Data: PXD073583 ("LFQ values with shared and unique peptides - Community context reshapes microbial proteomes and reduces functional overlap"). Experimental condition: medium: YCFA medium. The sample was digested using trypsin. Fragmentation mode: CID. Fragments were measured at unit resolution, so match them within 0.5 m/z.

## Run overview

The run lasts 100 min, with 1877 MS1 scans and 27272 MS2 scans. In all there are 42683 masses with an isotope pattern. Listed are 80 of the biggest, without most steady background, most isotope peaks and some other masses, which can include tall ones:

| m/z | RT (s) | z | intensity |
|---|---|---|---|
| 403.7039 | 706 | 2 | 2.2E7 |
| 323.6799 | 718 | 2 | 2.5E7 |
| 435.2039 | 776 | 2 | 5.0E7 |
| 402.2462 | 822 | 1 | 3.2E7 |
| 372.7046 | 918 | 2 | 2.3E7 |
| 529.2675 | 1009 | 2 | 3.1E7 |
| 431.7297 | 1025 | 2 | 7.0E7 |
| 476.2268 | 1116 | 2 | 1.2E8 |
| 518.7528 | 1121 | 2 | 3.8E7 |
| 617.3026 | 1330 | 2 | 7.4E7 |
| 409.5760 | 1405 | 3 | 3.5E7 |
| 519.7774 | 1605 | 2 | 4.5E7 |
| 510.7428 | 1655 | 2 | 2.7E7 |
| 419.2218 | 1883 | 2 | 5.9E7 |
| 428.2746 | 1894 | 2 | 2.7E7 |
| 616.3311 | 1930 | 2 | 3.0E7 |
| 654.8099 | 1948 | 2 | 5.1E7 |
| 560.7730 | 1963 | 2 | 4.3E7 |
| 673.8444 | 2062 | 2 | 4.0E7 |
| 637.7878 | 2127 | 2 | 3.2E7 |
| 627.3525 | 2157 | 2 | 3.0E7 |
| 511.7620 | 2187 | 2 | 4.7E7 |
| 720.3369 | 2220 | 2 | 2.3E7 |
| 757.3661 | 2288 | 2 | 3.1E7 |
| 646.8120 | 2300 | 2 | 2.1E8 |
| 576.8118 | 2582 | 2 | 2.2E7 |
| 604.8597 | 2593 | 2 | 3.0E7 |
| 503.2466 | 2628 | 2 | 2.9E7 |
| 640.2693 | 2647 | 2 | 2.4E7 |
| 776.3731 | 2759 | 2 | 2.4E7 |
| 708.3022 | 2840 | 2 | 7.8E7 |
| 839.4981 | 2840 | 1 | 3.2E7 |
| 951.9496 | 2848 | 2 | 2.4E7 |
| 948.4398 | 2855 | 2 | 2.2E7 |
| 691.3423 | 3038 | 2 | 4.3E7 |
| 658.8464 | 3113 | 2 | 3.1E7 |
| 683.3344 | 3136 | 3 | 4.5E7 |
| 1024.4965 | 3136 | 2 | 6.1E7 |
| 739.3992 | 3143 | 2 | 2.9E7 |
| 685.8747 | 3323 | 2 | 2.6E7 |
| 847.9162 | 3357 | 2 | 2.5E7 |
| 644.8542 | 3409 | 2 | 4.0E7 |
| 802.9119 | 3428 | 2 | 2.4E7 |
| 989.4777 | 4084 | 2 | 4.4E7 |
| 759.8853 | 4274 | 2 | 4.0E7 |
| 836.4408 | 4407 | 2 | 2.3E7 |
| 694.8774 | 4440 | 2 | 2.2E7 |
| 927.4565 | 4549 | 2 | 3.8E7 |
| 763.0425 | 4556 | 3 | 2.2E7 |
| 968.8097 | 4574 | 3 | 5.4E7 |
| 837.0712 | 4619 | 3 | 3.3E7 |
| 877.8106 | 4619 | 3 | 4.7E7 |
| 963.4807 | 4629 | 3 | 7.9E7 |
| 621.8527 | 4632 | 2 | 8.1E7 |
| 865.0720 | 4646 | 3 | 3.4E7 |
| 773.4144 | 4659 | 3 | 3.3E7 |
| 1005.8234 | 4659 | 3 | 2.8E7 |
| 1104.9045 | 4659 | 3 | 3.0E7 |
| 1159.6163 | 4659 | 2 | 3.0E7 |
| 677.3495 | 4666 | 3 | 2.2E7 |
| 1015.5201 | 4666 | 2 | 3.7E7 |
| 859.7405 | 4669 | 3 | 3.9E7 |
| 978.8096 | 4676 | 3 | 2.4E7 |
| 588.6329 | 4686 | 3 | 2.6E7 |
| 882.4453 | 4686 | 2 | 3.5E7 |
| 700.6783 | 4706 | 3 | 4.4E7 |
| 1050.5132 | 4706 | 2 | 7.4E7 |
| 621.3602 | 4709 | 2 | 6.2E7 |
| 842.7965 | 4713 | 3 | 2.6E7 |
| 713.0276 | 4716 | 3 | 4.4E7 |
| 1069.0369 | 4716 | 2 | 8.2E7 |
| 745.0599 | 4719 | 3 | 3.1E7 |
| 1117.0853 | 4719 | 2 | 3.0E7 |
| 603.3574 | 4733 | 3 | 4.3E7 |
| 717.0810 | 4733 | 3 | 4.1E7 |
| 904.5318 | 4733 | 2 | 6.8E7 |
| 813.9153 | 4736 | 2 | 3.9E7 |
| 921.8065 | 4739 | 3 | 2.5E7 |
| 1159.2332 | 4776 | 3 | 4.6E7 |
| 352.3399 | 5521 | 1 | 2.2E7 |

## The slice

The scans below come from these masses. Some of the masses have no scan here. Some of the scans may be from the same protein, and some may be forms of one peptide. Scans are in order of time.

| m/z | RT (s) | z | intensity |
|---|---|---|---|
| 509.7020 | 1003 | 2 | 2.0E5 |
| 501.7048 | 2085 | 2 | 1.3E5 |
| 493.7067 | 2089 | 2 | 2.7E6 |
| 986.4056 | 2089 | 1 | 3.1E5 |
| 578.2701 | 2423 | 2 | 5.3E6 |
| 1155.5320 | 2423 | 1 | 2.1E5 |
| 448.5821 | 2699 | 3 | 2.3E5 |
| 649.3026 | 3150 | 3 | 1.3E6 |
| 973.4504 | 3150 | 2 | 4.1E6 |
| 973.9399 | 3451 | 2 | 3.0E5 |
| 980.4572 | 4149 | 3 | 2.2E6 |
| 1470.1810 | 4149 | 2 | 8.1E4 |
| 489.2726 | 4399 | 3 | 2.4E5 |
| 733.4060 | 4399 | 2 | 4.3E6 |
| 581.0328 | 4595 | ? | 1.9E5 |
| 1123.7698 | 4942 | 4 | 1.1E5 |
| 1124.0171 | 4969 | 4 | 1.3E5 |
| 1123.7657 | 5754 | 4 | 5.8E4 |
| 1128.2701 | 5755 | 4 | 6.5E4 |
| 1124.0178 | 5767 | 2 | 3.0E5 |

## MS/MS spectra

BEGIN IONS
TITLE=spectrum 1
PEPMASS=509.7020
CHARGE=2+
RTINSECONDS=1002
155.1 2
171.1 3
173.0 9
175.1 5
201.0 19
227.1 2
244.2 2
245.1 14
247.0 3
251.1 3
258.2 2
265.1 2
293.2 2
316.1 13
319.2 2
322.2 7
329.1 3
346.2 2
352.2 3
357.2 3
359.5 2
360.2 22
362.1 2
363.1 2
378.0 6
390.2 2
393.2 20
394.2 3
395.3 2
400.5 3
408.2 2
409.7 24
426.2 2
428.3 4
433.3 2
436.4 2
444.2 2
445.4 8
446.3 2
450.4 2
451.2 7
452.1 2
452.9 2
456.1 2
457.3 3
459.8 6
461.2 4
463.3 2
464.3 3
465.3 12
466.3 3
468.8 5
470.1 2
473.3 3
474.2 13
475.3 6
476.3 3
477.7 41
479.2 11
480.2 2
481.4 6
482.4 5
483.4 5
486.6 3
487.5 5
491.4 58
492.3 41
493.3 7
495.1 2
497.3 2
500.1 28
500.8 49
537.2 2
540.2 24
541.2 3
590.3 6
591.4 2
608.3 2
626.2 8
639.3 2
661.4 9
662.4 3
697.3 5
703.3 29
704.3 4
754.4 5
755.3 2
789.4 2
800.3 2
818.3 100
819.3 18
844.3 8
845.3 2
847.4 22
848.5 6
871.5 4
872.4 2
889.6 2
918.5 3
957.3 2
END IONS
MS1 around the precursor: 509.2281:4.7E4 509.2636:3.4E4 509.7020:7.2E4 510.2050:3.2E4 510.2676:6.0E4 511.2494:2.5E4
Suggested sequence: AEDYM(ox)AM(ox)R
Confidence: 99%
Ion assignments: 173.0: a(2); 175.1: y(1); 201.0: b(2); 316.1: b(3); 322.2: y(2); 393.2: y(3); 394.2: y(3) isotope; 409.7: y(6)^2; 451.2: a(4); 461.2: b(4)-H2O; 465.3: y(7)-H2O^2; 474.2: y(7)^2; 479.2: b(4); 480.2: b(4) isotope; 500.8: precursor-H2O^2; 540.2: y(4); 541.2: y(4) isotope; 608.3: b(5)-H2O; 626.2: b(5); 697.3: b(6); 703.3: y(5); 704.3: y(5) isotope; 818.3: y(6); 819.3: y(6) isotope; 844.3: b(7); 845.3: b(7) isotope

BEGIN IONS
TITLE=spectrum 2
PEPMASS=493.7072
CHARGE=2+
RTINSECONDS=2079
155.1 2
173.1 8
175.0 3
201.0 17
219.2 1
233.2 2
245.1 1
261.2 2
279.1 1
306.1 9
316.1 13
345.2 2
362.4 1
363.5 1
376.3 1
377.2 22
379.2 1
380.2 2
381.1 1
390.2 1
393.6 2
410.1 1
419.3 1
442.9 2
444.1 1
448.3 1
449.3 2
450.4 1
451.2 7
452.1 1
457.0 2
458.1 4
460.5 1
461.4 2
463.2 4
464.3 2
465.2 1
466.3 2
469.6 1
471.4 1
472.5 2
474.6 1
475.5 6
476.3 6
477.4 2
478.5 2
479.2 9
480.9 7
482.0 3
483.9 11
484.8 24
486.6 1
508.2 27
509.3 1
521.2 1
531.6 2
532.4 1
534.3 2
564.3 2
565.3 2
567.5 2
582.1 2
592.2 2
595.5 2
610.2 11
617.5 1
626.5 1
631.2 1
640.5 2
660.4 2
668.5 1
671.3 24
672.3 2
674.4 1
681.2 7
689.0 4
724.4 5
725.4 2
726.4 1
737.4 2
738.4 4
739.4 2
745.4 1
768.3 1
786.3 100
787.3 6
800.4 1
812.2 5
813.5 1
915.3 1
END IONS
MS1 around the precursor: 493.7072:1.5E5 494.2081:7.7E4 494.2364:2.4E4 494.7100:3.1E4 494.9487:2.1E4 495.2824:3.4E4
Relative to scan 1, the neutral mass is about 31.99 Da lighter. Recurring here: that scan's b(2), b(3), b(4) and y(1). Shifted by that mass, divided by the ion's charge: that scan's b(7) to 812.2, y(4) to 508.2, y(5) to 671.3, y(6) to 786.3, y(7)^2 to 458.1.
Suggested sequence: AEDYMAMR
Confidence: 99%
Ion assignments: 173.1: a(2); 175.0: y(1); 201.0: b(2); 306.1: y(2); 316.1: b(3); 377.2: y(3); 451.2: a(4); 458.1: y(7)^2; 479.2: b(4); 484.8: precursor-H2O^2; 508.2: y(4); 509.3: y(4) isotope; 592.2: b(5)-H2O; 610.2: b(5); 671.3: y(5); 672.3: y(5) isotope; 681.2: b(6); 786.3: y(6); 787.3: y(6) isotope; 812.2: b(7)

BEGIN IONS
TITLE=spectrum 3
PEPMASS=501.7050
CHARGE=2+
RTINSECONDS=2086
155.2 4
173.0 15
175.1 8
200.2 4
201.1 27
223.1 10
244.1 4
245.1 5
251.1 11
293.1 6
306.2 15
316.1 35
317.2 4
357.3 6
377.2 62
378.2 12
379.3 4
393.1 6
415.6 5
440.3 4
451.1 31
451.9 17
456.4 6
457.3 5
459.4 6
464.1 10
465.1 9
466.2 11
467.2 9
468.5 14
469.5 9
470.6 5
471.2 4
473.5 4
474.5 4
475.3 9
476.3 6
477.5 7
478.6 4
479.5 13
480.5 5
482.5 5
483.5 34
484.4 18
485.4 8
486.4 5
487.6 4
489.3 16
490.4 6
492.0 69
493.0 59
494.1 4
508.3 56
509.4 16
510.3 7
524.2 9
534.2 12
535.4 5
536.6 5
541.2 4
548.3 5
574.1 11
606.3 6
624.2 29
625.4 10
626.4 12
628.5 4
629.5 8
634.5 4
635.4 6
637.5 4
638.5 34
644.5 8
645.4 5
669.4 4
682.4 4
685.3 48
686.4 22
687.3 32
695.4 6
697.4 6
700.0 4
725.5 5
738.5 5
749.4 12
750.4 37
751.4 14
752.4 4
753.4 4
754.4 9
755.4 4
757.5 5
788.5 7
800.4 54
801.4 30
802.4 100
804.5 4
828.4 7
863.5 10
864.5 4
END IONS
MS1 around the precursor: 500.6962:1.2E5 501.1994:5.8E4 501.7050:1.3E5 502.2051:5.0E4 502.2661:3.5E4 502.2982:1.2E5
Compared with scan 1, the neutral mass is about 15.99 Da lighter. Shared peaks include that scan's b(2), b(3), b(5), b(6) and y(1). Moved by the same mass: scan 1's b(7) to 828.4, y(2) to 306.2, y(3) to 377.2, y(4) to 524.2, y(5) to 687.3.
Suggested sequence: AEDYM(ox)AMR
Confidence: 99%
Ion assignments: 173.0: a(2); 175.1: y(1); 201.1: b(2); 306.2: y(2); 316.1: b(3); 377.2: y(3); 378.2: y(3) isotope; 466.2: y(7)^2; 524.2: y(4); 626.4: b(5); 687.3: y(5); 697.4: b(6); 802.4: y(6); 828.4: b(7)

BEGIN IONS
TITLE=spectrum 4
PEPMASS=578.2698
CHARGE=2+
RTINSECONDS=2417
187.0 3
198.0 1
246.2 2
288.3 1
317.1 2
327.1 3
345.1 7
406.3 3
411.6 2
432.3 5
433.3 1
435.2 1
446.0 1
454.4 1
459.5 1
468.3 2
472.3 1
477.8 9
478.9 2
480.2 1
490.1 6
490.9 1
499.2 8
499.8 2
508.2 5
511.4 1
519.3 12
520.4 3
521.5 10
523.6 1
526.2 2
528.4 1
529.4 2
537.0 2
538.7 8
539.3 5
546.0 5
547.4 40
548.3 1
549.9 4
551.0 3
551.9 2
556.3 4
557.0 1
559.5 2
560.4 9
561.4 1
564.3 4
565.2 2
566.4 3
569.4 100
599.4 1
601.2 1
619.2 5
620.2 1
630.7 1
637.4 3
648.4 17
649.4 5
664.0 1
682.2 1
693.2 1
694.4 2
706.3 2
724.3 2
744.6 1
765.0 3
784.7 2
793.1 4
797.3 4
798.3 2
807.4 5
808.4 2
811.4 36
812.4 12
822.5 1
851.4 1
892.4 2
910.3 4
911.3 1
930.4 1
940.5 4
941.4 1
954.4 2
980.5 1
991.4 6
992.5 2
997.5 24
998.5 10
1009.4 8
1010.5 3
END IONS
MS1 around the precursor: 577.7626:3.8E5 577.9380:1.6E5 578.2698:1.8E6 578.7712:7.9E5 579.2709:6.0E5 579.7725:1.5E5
Suggested sequence: GTGEYESWVK
Confidence: 99%
Ion assignments: 246.2: y(2); 327.1: b(4)-H2O; 345.1: b(4); 406.3: y(6)^2; 432.3: y(3); 433.3: y(3) isotope; 490.1: b(5)-H2O; 490.9: b(5)-H2O isotope; 499.2: y(8)^2; 508.2: b(5); 519.3: y(4); 520.4: y(4) isotope; 549.9: y(9)^2; 569.4: precursor-H2O^2; 619.2: b(6)-H2O; 620.2: b(6)-H2O isotope; 637.4: b(6); 648.4: y(5); 649.4: y(5) isotope; 811.4: y(6); 812.4: y(6) isotope; 892.4: b(8)-H2O; 910.3: b(8); 911.3: b(8) isotope; 940.5: y(7); 941.4: y(7) isotope; 991.4: b(9)-H2O; 992.5: b(9)-H2O isotope; 997.5: y(8); 998.5: y(8) isotope; 1009.4: b(9); 1010.5: b(9) isotope

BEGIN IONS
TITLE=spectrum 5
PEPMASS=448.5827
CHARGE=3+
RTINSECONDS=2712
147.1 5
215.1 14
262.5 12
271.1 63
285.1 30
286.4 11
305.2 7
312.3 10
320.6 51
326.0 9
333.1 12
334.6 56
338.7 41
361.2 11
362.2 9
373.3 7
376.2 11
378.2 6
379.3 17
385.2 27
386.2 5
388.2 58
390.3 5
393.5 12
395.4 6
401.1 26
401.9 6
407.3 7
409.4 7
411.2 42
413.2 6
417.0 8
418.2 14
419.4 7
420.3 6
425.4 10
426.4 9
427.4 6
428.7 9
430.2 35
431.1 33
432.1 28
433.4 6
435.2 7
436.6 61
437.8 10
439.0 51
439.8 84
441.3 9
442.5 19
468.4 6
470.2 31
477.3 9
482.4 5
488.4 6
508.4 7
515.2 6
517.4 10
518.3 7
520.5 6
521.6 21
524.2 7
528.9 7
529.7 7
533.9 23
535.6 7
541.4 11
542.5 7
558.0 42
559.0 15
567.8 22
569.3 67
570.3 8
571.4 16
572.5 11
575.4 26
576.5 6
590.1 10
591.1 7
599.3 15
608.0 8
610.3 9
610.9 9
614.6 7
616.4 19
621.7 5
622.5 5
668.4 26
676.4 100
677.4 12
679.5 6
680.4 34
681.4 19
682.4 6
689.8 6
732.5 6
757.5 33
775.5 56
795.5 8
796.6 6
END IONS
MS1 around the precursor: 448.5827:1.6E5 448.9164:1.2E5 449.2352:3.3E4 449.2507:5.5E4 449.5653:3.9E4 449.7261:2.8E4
Suggested sequence: FHNAVVTSDLIK
Confidence: 99%
Ion assignments: 147.1: y(1); 285.1: b(2); 334.6: b(6)^2; 338.7: y(6)^2; 373.3: y(3); 376.2: b(7)-H2O^2; 385.2: b(7)^2; 388.2: y(7)^2; 428.7: b(8)^2 or y(8)-H2O^2; 470.2: b(4); 488.4: y(4); 533.9: b(10)-H2O^2; 569.3: b(5); 570.3: b(5) isotope; 575.4: y(5); 576.5: y(5) isotope; 599.3: b(11)^2 or y(11)^2; 668.4: b(6); 676.4: y(6); 677.4: y(6) isotope; 775.5: y(7)

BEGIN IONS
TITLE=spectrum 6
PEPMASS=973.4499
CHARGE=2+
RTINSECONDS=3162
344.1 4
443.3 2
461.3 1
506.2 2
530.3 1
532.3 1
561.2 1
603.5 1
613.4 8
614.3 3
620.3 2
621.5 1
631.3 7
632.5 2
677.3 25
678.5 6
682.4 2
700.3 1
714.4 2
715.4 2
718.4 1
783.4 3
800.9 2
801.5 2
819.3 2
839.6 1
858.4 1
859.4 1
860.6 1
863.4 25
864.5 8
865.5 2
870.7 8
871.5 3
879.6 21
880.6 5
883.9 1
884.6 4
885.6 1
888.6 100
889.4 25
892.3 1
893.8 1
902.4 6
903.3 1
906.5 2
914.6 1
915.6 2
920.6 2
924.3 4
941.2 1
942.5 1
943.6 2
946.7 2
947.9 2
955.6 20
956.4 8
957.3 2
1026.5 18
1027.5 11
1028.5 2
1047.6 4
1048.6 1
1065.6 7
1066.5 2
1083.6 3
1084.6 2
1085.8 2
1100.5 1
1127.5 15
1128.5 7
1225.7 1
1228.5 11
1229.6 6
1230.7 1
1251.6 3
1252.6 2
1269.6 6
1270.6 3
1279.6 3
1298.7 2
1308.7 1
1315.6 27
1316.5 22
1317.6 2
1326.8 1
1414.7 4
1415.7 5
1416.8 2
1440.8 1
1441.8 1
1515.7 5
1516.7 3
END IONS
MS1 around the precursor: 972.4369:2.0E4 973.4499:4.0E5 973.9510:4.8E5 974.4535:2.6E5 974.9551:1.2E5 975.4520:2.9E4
Suggested sequence: VAPYTVSTTYWGNDESR
Confidence: 99%
Ion assignments: 613.4: b(6)-H2O; 631.3: b(6); 632.5: b(6) isotope; 677.3: y(6); 678.5: y(6) isotope; 801.5: b(8)-H2O; 863.4: y(7); 864.5: y(7) isotope; 879.6: y(15)-H2O^2; 888.6: y(15)^2; 920.6: b(9); 1026.5: y(8); 1027.5: y(8) isotope; 1065.6: b(10)-H2O; 1066.5: b(10)-H2O isotope; 1083.6: b(10); 1084.6: b(10) isotope; 1127.5: y(9); 1128.5: y(9) isotope; 1228.5: y(10); 1229.6: y(10) isotope; 1251.6: b(11)-H2O; 1269.6: b(11); 1270.6: b(11) isotope; 1315.6: y(11); 1316.5: y(11) isotope; 1414.7: y(12); 1415.7: y(12) isotope; 1515.7: y(13); 1516.7: y(13) isotope

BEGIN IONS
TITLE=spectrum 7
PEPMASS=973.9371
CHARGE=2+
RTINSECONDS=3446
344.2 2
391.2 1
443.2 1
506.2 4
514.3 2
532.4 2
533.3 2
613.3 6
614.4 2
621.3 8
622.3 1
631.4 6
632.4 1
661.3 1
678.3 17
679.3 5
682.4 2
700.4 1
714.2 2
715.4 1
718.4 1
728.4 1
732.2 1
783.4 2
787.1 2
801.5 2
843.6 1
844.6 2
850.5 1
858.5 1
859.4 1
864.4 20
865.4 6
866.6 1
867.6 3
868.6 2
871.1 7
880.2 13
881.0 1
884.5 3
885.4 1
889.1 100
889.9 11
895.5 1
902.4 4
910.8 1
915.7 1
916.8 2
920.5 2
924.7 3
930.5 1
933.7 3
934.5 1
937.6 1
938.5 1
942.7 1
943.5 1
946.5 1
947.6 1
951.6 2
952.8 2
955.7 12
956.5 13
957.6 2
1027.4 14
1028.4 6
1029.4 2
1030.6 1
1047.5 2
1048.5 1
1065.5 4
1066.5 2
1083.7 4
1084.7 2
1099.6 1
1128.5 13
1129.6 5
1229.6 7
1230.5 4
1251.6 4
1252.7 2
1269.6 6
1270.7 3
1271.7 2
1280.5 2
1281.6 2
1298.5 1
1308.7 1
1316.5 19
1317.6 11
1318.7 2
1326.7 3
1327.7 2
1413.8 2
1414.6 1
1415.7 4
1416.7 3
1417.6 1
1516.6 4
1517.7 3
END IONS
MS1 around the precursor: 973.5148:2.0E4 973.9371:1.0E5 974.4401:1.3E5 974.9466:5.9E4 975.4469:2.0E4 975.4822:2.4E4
Against scan 6, this peptide measures about 0.97 Da heavier. Recurring here: scan 6's b(6), b(10), b(11) and y(15)^2.
Suggested sequence: VAPYTVSTTYWGN(deam)DESR
Confidence: 98%
Ion assignments: 506.2: y(4); 613.3: b(6)-H2O; 614.4: b(6)-H2O isotope; 621.3: y(5); 622.3: y(5) isotope; 631.4: b(6); 632.4: b(6) isotope; 678.3: y(6); 679.3: y(6) isotope; 864.4: y(7); 865.4: y(7) isotope; 880.2: y(15)-H2O^2; 889.1: y(15)^2; 902.4: b(9)-H2O; 1027.4: y(8); 1028.4: y(8) isotope; 1065.5: b(10)-H2O; 1066.5: b(10)-H2O isotope; 1083.7: b(10); 1084.7: b(10) isotope; 1128.5: y(9); 1129.6: y(9) isotope; 1229.6: y(10); 1230.5: y(10) isotope; 1251.6: b(11)-H2O; 1252.7: b(11)-H2O isotope; 1269.6: b(11); 1270.7: b(11) isotope; 1316.5: y(11); 1317.6: y(11) isotope; 1326.7: b(12); 1327.7: b(12) isotope; 1413.8: a(13); 1415.7: y(12); 1416.7: y(12) isotope; 1516.6: y(13); 1517.7: y(13) isotope

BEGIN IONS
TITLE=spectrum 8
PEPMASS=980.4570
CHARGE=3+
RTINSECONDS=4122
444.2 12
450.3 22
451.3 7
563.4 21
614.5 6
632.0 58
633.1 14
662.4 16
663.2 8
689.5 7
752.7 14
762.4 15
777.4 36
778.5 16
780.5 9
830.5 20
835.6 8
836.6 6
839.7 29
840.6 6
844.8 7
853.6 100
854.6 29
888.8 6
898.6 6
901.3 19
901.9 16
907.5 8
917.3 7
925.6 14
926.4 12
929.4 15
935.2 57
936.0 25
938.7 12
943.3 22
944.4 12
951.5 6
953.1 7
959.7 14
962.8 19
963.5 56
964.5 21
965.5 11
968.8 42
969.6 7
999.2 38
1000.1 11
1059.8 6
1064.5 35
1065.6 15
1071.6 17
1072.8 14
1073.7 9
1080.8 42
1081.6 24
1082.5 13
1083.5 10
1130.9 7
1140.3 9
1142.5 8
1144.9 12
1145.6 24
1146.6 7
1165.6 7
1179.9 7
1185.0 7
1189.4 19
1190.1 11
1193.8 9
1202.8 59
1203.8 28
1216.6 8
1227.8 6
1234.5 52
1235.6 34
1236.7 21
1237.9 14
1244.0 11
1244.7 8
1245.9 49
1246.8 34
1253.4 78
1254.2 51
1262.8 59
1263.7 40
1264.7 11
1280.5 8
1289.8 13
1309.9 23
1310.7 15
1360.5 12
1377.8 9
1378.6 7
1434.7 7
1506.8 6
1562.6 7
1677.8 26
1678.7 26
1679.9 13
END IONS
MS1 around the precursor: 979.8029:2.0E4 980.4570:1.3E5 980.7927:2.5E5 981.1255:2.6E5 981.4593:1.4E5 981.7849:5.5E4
Suggested sequence: GYTLTDEYKYPSSGDPTTWDVLSTSR
Confidence: 99%
Ion assignments: 450.3: y(4); 451.3: y(4) isotope; 563.4: y(5); 632.0: y(11)^2; 662.4: y(6); 663.2: y(6) isotope; 689.5: y(12)^2; 762.4: b(7)-H2O; 777.4: y(7); 778.5: y(7) isotope; 830.5: b(15)-H2O^2; 839.7: b(15)^2; 853.6: y(16)^2; 929.4: b(17)-H2O^2; 935.2: y(17)^2; 938.7: b(17)^2; 943.3: b(8); 944.4: b(8) isotope; 963.5: y(8); 964.5: y(8) isotope; 999.2: y(18)^2; 1064.5: y(9); 1065.6: y(9) isotope; 1071.6: b(9); 1080.8: y(19)^2; 1165.6: y(10); 1202.8: y(21)^2; 1216.6: b(10)-H2O; 1234.5: b(10); 1235.6: b(10) isotope; 1245.9: b(22)^2; 1253.4: y(22)^2; 1262.8: y(11); 1263.7: y(11) isotope; 1309.9: y(23)^2; 1360.5: y(24)^2; 1377.8: y(12); 1378.6: y(12) isotope; 1434.7: y(13); 1562.6: b(14); 1677.8: b(15); 1678.7: b(15) isotope

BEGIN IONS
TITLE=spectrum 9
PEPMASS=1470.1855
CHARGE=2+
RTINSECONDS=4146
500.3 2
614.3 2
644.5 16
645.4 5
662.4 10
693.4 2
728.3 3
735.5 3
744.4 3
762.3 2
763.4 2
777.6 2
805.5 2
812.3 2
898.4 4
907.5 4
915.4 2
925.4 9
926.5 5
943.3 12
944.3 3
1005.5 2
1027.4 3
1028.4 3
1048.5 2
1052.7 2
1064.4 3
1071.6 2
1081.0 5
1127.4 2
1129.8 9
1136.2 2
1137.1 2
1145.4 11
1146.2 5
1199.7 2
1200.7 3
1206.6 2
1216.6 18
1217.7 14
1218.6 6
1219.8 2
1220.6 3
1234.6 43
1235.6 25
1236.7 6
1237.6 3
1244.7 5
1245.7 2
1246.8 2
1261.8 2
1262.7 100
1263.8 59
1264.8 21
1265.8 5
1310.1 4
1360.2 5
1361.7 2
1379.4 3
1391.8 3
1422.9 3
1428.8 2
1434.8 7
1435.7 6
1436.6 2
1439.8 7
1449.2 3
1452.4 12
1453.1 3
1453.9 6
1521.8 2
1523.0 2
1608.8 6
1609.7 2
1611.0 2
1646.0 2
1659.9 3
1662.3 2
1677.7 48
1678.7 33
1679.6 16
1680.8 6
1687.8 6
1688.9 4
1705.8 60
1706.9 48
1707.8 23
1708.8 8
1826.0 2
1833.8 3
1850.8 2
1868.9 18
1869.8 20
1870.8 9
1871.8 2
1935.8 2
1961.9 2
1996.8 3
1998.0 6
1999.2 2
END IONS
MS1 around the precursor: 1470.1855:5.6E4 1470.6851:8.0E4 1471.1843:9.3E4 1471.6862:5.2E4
The same neutral mass as scan 8, in a different charge state and at about the same time. Recurring here: scan 8's b(9), b(10), b(15), y(6), y(9), y(11), y(13) and y(24)^2.
Suggested sequence: GYTLTDEYKYPSSGDPTTWDVLSTSR
Confidence: 99%
Ion assignments: 644.5: y(6)-H2O; 662.4: y(6); 762.3: b(7)-H2O; 925.4: b(8)-H2O; 926.5: b(8)-H2O isotope; 943.3: b(8); 944.3: b(8) isotope; 1064.4: y(9); 1071.6: b(9); 1145.4: y(20)^2; 1206.6: a(10); 1216.6: b(10)-H2O; 1217.7: b(10)-H2O isotope; 1234.6: b(10); 1235.6: b(10) isotope; 1244.7: y(11)-H2O; 1262.7: y(11); 1263.8: y(11) isotope; 1360.2: y(24)^2; 1434.8: y(13); 1435.7: y(13) isotope; 1521.8: y(14); 1523.0: y(14) isotope; 1608.8: y(15); 1609.7: y(15) isotope; 1677.7: b(15); 1678.7: b(15) isotope; 1687.8: y(16)-H2O; 1705.8: y(16); 1706.9: y(16) isotope; 1868.9: y(17); 1869.8: y(17) isotope

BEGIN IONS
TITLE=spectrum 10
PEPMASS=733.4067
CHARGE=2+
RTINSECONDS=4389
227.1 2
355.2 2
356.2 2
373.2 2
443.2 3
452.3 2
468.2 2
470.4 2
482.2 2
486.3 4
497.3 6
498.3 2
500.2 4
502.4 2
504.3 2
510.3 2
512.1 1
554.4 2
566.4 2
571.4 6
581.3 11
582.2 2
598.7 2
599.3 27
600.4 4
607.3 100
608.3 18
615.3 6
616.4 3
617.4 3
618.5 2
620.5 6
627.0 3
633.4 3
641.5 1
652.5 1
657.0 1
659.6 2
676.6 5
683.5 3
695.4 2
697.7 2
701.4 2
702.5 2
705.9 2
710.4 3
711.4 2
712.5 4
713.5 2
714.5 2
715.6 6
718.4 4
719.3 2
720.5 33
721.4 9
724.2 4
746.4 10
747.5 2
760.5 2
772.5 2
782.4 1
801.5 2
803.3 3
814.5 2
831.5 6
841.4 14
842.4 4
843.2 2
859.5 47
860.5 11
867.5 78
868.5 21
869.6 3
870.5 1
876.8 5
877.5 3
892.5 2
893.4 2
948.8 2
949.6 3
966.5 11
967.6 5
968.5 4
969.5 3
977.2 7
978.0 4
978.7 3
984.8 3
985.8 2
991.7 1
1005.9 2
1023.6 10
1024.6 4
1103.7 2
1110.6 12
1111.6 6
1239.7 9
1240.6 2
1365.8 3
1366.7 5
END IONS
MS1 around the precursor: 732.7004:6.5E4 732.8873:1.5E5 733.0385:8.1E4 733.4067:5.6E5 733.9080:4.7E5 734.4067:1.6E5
Suggested sequence: LLESGVFIPFTSR
Confidence: 99%
Ion assignments: 356.2: b(3); 443.2: b(4); 500.2: b(5); 571.4: a(6); 581.3: b(6)-H2O; 582.2: b(6)-H2O isotope; 599.3: b(6); 600.4: b(6) isotope; 607.3: y(5); 608.3: y(5) isotope; 620.5: y(11)^2; 718.4: a(7); 720.5: y(6); 721.4: y(6) isotope; 746.4: b(7); 747.5: b(7) isotope; 831.5: a(8); 841.4: b(8)-H2O; 842.4: b(8)-H2O isotope; 859.5: b(8); 860.5: b(8) isotope; 867.5: y(7); 868.5: y(7) isotope; 949.6: y(8)-NH3; 966.5: y(8); 967.6: y(8) isotope; 1023.6: y(9); 1024.6: y(9) isotope; 1110.6: y(10); 1111.6: y(10) isotope; 1239.7: y(11); 1240.6: y(11) isotope

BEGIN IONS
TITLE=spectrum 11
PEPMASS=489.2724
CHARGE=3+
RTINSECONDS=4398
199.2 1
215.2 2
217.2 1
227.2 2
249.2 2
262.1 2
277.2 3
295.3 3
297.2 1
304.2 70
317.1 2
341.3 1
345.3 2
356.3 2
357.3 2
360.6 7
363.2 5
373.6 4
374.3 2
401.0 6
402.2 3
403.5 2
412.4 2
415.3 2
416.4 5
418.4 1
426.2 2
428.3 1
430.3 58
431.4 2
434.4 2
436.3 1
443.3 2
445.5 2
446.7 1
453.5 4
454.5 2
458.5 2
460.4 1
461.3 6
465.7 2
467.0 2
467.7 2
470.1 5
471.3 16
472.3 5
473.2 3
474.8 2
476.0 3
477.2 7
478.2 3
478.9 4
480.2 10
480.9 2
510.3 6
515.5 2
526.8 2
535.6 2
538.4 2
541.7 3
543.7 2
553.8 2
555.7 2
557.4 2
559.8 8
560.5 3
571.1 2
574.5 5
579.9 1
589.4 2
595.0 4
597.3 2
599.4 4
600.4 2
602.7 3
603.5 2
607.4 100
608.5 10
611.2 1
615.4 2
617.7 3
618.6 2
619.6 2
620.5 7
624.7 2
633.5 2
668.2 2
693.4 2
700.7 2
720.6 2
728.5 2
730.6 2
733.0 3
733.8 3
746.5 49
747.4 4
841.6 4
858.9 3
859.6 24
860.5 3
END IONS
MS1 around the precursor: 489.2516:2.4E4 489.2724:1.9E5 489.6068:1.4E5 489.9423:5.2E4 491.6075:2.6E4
The same neutral mass as scan 10, in a different charge state and at about the same time. Recurring here: scan 10's b(6), b(7), b(8) and y(5).
Suggested sequence: LLESGVFIPFTSR
Confidence: 99%
Ion assignments: 227.2: b(2); 304.2: y(5)^2; 363.2: y(3); 430.3: b(8)^2; 434.4: y(7)^2; 510.3: y(4); 599.4: b(6); 600.4: b(6) isotope; 607.4: y(5); 608.5: y(5) isotope; 746.5: b(7); 747.4: b(7) isotope; 841.6: b(8)-H2O; 859.6: b(8); 860.5: b(8) isotope

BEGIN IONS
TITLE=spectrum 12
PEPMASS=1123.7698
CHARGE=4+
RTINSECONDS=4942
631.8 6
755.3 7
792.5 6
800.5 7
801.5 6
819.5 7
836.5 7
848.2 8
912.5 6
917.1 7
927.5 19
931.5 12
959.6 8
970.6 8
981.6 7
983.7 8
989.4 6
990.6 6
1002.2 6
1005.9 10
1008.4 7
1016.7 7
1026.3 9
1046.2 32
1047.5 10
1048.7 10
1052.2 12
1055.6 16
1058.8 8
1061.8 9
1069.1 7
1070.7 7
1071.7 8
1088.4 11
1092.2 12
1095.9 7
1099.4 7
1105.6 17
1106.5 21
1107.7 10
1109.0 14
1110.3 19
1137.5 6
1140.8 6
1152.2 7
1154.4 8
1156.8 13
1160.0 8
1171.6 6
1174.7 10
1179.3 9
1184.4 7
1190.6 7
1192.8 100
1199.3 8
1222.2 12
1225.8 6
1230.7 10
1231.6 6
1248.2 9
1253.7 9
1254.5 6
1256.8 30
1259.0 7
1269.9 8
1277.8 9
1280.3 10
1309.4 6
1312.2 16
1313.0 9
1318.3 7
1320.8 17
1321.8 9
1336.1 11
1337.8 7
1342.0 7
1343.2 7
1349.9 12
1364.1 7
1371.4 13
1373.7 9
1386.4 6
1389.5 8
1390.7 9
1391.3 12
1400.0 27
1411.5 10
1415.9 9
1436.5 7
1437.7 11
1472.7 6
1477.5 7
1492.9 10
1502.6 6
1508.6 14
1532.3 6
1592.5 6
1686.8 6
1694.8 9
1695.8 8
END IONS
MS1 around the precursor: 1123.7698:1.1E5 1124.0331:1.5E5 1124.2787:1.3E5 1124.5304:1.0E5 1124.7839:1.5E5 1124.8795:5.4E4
Suggested sequence: ALVHTYDGLMEYDGEGTQQPALATDYEVSDDGLTYTFHIR
Confidence: 90%
Ion assignments: 800.5: b(7); 836.5: y(6); 970.6: b(9); 1046.2: b(19)-H2O^2; 1052.2: y(18)^2; 1088.4: y(29)^3; 1107.7: y(9); 1192.8: y(21)^2; 1222.2: b(23)-H2O^2; 1256.8: y(22)^2; 1320.8: y(23)^2; 1337.8: y(11); 1371.4: y(24)^2; 1390.7: y(25)-H2O^2; 1400.0: y(25)^2; 1492.9: y(27)^2; 1508.6: b(13); 1694.8: b(15); 1695.8: b(15) isotope

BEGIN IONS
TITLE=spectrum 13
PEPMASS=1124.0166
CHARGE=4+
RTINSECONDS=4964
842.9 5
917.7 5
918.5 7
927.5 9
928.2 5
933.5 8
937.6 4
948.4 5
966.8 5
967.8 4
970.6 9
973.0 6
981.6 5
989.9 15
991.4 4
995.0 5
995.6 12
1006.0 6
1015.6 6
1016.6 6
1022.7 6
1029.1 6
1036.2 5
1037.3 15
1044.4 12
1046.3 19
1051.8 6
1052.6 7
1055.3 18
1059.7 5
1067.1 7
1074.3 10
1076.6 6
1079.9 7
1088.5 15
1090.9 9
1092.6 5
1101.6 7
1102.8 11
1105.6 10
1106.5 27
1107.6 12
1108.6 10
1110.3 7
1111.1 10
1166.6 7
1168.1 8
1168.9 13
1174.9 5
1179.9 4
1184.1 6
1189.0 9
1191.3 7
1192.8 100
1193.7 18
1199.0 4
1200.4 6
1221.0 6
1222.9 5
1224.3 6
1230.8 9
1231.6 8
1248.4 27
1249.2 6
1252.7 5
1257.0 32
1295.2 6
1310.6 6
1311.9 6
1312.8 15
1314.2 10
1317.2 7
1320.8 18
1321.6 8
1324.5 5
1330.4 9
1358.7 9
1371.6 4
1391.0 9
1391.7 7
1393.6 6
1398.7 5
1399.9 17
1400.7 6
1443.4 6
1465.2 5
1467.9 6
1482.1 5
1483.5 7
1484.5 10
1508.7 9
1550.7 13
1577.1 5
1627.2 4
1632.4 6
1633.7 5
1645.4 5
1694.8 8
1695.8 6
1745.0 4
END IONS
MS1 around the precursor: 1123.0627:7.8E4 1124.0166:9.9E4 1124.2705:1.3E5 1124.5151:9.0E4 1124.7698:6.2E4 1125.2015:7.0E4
Suggested sequence: ALVHTYDGLMEYDGEGTQ(deam)QPALATDYEVSDDGLTYTFHIR
Confidence: 45%
Also possible: ALVHTYDGLMEYDGEGTQQ(deam)PALATDYEVSDDGLTYTFHIR (30%)
Too few site-determining ions to place the modification firmly.
Ion assignments, taking the likeliest candidate: 937.6: y(7); 970.6: b(9); 1101.6: b(10); 1192.8: y(21)^2; 1257.0: y(22)^2; 1393.6: b(12); 1508.7: b(13); 1550.7: y(28)^2; 1632.4: y(29)^2; 1694.8: b(15); 1695.8: b(15) isotope

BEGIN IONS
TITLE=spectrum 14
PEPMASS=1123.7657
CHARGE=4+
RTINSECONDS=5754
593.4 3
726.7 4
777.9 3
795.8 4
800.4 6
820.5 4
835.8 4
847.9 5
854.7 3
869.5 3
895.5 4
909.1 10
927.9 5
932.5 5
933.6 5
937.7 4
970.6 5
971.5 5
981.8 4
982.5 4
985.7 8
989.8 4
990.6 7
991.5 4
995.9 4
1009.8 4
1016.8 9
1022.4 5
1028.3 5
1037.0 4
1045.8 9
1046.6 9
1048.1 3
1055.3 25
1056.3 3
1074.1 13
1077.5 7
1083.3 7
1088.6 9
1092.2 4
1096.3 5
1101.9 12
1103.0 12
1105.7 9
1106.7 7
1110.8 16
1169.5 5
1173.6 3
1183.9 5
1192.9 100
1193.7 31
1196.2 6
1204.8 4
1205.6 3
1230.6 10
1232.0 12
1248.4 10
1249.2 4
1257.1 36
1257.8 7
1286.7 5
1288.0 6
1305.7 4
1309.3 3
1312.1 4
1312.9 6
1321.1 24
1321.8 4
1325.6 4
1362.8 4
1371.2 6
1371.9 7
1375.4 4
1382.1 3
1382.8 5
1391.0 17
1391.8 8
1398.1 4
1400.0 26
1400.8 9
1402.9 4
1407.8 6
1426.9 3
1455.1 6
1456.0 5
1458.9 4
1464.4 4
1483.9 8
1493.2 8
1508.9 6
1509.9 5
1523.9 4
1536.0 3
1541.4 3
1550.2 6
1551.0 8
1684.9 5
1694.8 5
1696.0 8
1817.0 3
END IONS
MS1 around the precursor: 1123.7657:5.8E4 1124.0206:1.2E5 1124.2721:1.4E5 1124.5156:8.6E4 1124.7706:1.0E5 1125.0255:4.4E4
The same precursor as scan 12, but 14 min later. The peaks in common include scan 12's b(9), b(15), y(21)^2, y(22)^2, y(23)^2, y(24)^2, y(25)^2 and y(29)^3.
Suggested sequence: ALVHTYDGLMEYDGEGTQQPALATDYEVSDDGLTYTFHIR
Confidence: 90%
Ion assignments: 800.4: b(7); 970.6: b(9); 1016.8: y(17)^2; 1055.3: b(19)^2; 1088.6: y(29)^3; 1192.9: y(21)^2; 1230.6: b(11); 1232.0: y(33)^3; 1257.1: y(22)^2; 1321.1: y(23)^2; 1371.2: y(24)^2; 1391.0: y(25)-H2O^2 or y(25)-NH3^2; 1400.0: y(25)^2; 1464.4: y(26)^2; 1483.9: y(27)-H2O^2; 1523.9: y(13); 1550.2: y(28)^2; 1694.8: b(15)

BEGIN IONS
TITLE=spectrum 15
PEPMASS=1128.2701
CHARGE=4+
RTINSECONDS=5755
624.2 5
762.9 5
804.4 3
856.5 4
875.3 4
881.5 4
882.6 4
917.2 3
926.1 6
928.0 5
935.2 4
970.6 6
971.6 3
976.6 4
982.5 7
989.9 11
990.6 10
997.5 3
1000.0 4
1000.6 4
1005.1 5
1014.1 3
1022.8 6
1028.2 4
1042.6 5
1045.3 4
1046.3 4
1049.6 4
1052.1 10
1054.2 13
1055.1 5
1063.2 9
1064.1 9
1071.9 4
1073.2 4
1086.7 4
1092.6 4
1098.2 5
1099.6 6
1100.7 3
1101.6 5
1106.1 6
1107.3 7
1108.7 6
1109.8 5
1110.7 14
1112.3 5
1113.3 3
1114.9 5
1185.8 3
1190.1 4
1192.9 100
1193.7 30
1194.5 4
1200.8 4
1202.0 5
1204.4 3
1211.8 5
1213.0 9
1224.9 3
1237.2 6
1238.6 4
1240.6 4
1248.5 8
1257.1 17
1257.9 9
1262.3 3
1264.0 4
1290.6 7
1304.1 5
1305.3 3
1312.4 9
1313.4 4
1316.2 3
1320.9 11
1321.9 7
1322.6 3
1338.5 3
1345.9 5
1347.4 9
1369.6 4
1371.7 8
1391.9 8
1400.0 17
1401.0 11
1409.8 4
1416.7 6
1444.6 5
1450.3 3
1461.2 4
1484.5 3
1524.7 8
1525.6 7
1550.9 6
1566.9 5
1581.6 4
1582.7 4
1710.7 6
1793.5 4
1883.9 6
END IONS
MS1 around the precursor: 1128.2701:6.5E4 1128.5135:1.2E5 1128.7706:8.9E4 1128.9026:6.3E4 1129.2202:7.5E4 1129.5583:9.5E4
Suggested sequence: ALVHTYDGLM(ox)EYDGEGTQQPALATDYEVSDDGLTYTFHIR picked at isotope +2
Confidence: 65%
Also possible: ALVHTYDGLM(ox)EYDGEGTQQ(deam)PALATDYEVSDDGLTYTFHIR picked at isotope +1 (15%); ALVHTYDGLM(ox)EYDGEGTQ(deam)QPALATDYEVSDDGLTYTFHIR picked at isotope +1 (5%)
Deamidation and a 13C precursor both add about 1 Da.
Ion assignments, taking the likeliest candidate: 1052.1: y(18)^2; 1063.2: b(19)^2; 1192.9: y(21)^2; 1257.1: y(22)^2; 1320.9: y(23)^2; 1347.4: b(25)^2; 1400.0: y(25)^2; 1409.8: b(12); 1524.7: b(13); 1525.6: b(13) isotope; 1581.6: b(14); 1582.7: b(14) isotope; 1710.7: b(15)

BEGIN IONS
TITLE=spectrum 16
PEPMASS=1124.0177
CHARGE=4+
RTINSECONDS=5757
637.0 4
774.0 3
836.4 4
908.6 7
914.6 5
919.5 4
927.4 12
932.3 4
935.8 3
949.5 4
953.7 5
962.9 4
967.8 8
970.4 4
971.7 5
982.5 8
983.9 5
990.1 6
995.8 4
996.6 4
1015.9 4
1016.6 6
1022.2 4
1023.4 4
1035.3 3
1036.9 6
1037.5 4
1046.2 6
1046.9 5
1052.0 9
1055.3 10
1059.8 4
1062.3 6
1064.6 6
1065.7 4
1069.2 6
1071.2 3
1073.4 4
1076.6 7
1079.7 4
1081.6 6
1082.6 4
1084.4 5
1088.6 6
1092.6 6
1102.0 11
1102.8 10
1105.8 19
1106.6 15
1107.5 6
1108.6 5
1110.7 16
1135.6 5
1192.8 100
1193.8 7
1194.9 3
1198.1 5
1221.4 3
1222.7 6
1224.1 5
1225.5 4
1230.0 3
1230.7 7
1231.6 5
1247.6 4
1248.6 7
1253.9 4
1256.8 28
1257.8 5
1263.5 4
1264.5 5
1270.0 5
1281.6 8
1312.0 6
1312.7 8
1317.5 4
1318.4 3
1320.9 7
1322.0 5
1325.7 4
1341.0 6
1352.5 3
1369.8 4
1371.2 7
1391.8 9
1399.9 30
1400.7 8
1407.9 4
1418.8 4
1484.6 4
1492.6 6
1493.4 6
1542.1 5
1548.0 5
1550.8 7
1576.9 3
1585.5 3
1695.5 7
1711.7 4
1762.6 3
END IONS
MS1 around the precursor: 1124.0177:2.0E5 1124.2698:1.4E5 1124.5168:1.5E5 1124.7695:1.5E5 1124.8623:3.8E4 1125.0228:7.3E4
Suggested sequence: ALVHTYDGLMEYDGEGTQQPALATDYEVSDDGLTYTFHIR picked at isotope +1
Confidence: 65%
Also possible: ALVHTYDGLMEYDGEGTQ(deam)QPALATDYEVSDDGLTYTFHIR (10%); ALVHTYDGLMEYDGEGTQQ(deam)PALATDYEVSDDGLTYTFHIR (5%)
Ion assignments, taking the likeliest candidate: 836.4: y(6); 927.4: b(17)^2; 970.4: b(9); 1052.0: y(18)^2; 1055.3: b(19)^2; 1192.8: y(21)^2; 1256.8: y(22)^2; 1399.9: y(25)^2

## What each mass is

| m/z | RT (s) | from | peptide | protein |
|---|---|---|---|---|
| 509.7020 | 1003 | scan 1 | AEDYM(ox)AM(ox)R | Oligopeptide transport system substrate-binding protein (A0A1M5QH46) |
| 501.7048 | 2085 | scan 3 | AEDYM(ox)AMR | Oligopeptide transport system substrate-binding protein (A0A1M5QH46) |
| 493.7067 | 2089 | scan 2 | AEDYMAMR | Oligopeptide transport system substrate-binding protein (A0A1M5QH46) |
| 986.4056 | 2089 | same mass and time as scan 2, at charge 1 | AEDYMAMR | Oligopeptide transport system substrate-binding protein (A0A1M5QH46) |
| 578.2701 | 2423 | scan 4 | GTGEYESWVK | Oligopeptide transport system substrate-binding protein (A0A1M5QH46) |
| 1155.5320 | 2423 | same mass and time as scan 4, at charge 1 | GTGEYESWVK | Oligopeptide transport system substrate-binding protein (A0A1M5QH46) |
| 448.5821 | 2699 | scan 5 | FHNAVVTSDLIK | Oligopeptide transport system substrate-binding protein (A0A1M5QH46) |
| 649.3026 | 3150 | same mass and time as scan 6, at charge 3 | VAPYTVSTTYWGNDESR | Oligopeptide transport system substrate-binding protein (A0A1M5QH46) |
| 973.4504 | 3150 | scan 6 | VAPYTVSTTYWGNDESR | Oligopeptide transport system substrate-binding protein (A0A1M5QH46) |
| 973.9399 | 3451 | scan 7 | VAPYTVSTTYWGN(deam)DESR | Oligopeptide transport system substrate-binding protein (A0A1M5QH46) |
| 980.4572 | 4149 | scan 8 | GYTLTDEYKYPSSGDPTTWDVLSTSR | Oligopeptide transport system substrate-binding protein (A0A1M5QH46) |
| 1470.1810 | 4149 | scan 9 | GYTLTDEYKYPSSGDPTTWDVLSTSR | Oligopeptide transport system substrate-binding protein (A0A1M5QH46) |
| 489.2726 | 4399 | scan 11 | LLESGVFIPFTSR | Oligopeptide transport system substrate-binding protein (A0A1M5QH46) |
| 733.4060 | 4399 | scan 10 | LLESGVFIPFTSR | Oligopeptide transport system substrate-binding protein (A0A1M5QH46) |
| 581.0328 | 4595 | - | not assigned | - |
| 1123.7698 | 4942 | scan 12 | ALVHTYDGLMEYDGEGTQQPALATDYEVSDDGLTYTFHIR | Oligopeptide transport system substrate-binding protein (A0A1M5QH46) |
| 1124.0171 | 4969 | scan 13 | ALVHTYDGLMEYDGEGTQ(deam)QPALATDYEVSDDGLTYTFHIR (only a guess) | Oligopeptide transport system substrate-binding protein (A0A1M5QH46), if the peptide is right |
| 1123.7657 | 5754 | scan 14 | ALVHTYDGLMEYDGEGTQQPALATDYEVSDDGLTYTFHIR | Oligopeptide transport system substrate-binding protein (A0A1M5QH46) |
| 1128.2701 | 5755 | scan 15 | ALVHTYDGLM(ox)EYDGEGTQQPALATDYEVSDDGLTYTFHIR picked at isotope +2 (uncertain) | Oligopeptide transport system substrate-binding protein (A0A1M5QH46) |
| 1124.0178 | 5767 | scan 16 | ALVHTYDGLMEYDGEGTQQPALATDYEVSDDGLTYTFHIR picked at isotope +1 (uncertain) | Oligopeptide transport system substrate-binding protein (A0A1M5QH46), if the peptide is right |

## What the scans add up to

- Scans 1, 2, 3, 4, 5, 6, 7, 8, 9, 10, 11, 12, 14 and 15: 7 peptides of Oligopeptide transport system substrate-binding protein (SAMN02745229_00303, A0A1M5QH46, Butyrivibrio fibrisolvens). These scans cover residues 113-125, 134-170, 178-187, 194-219 and 225-264 of its 743 residues. Scans 13 and 16 may belong here too.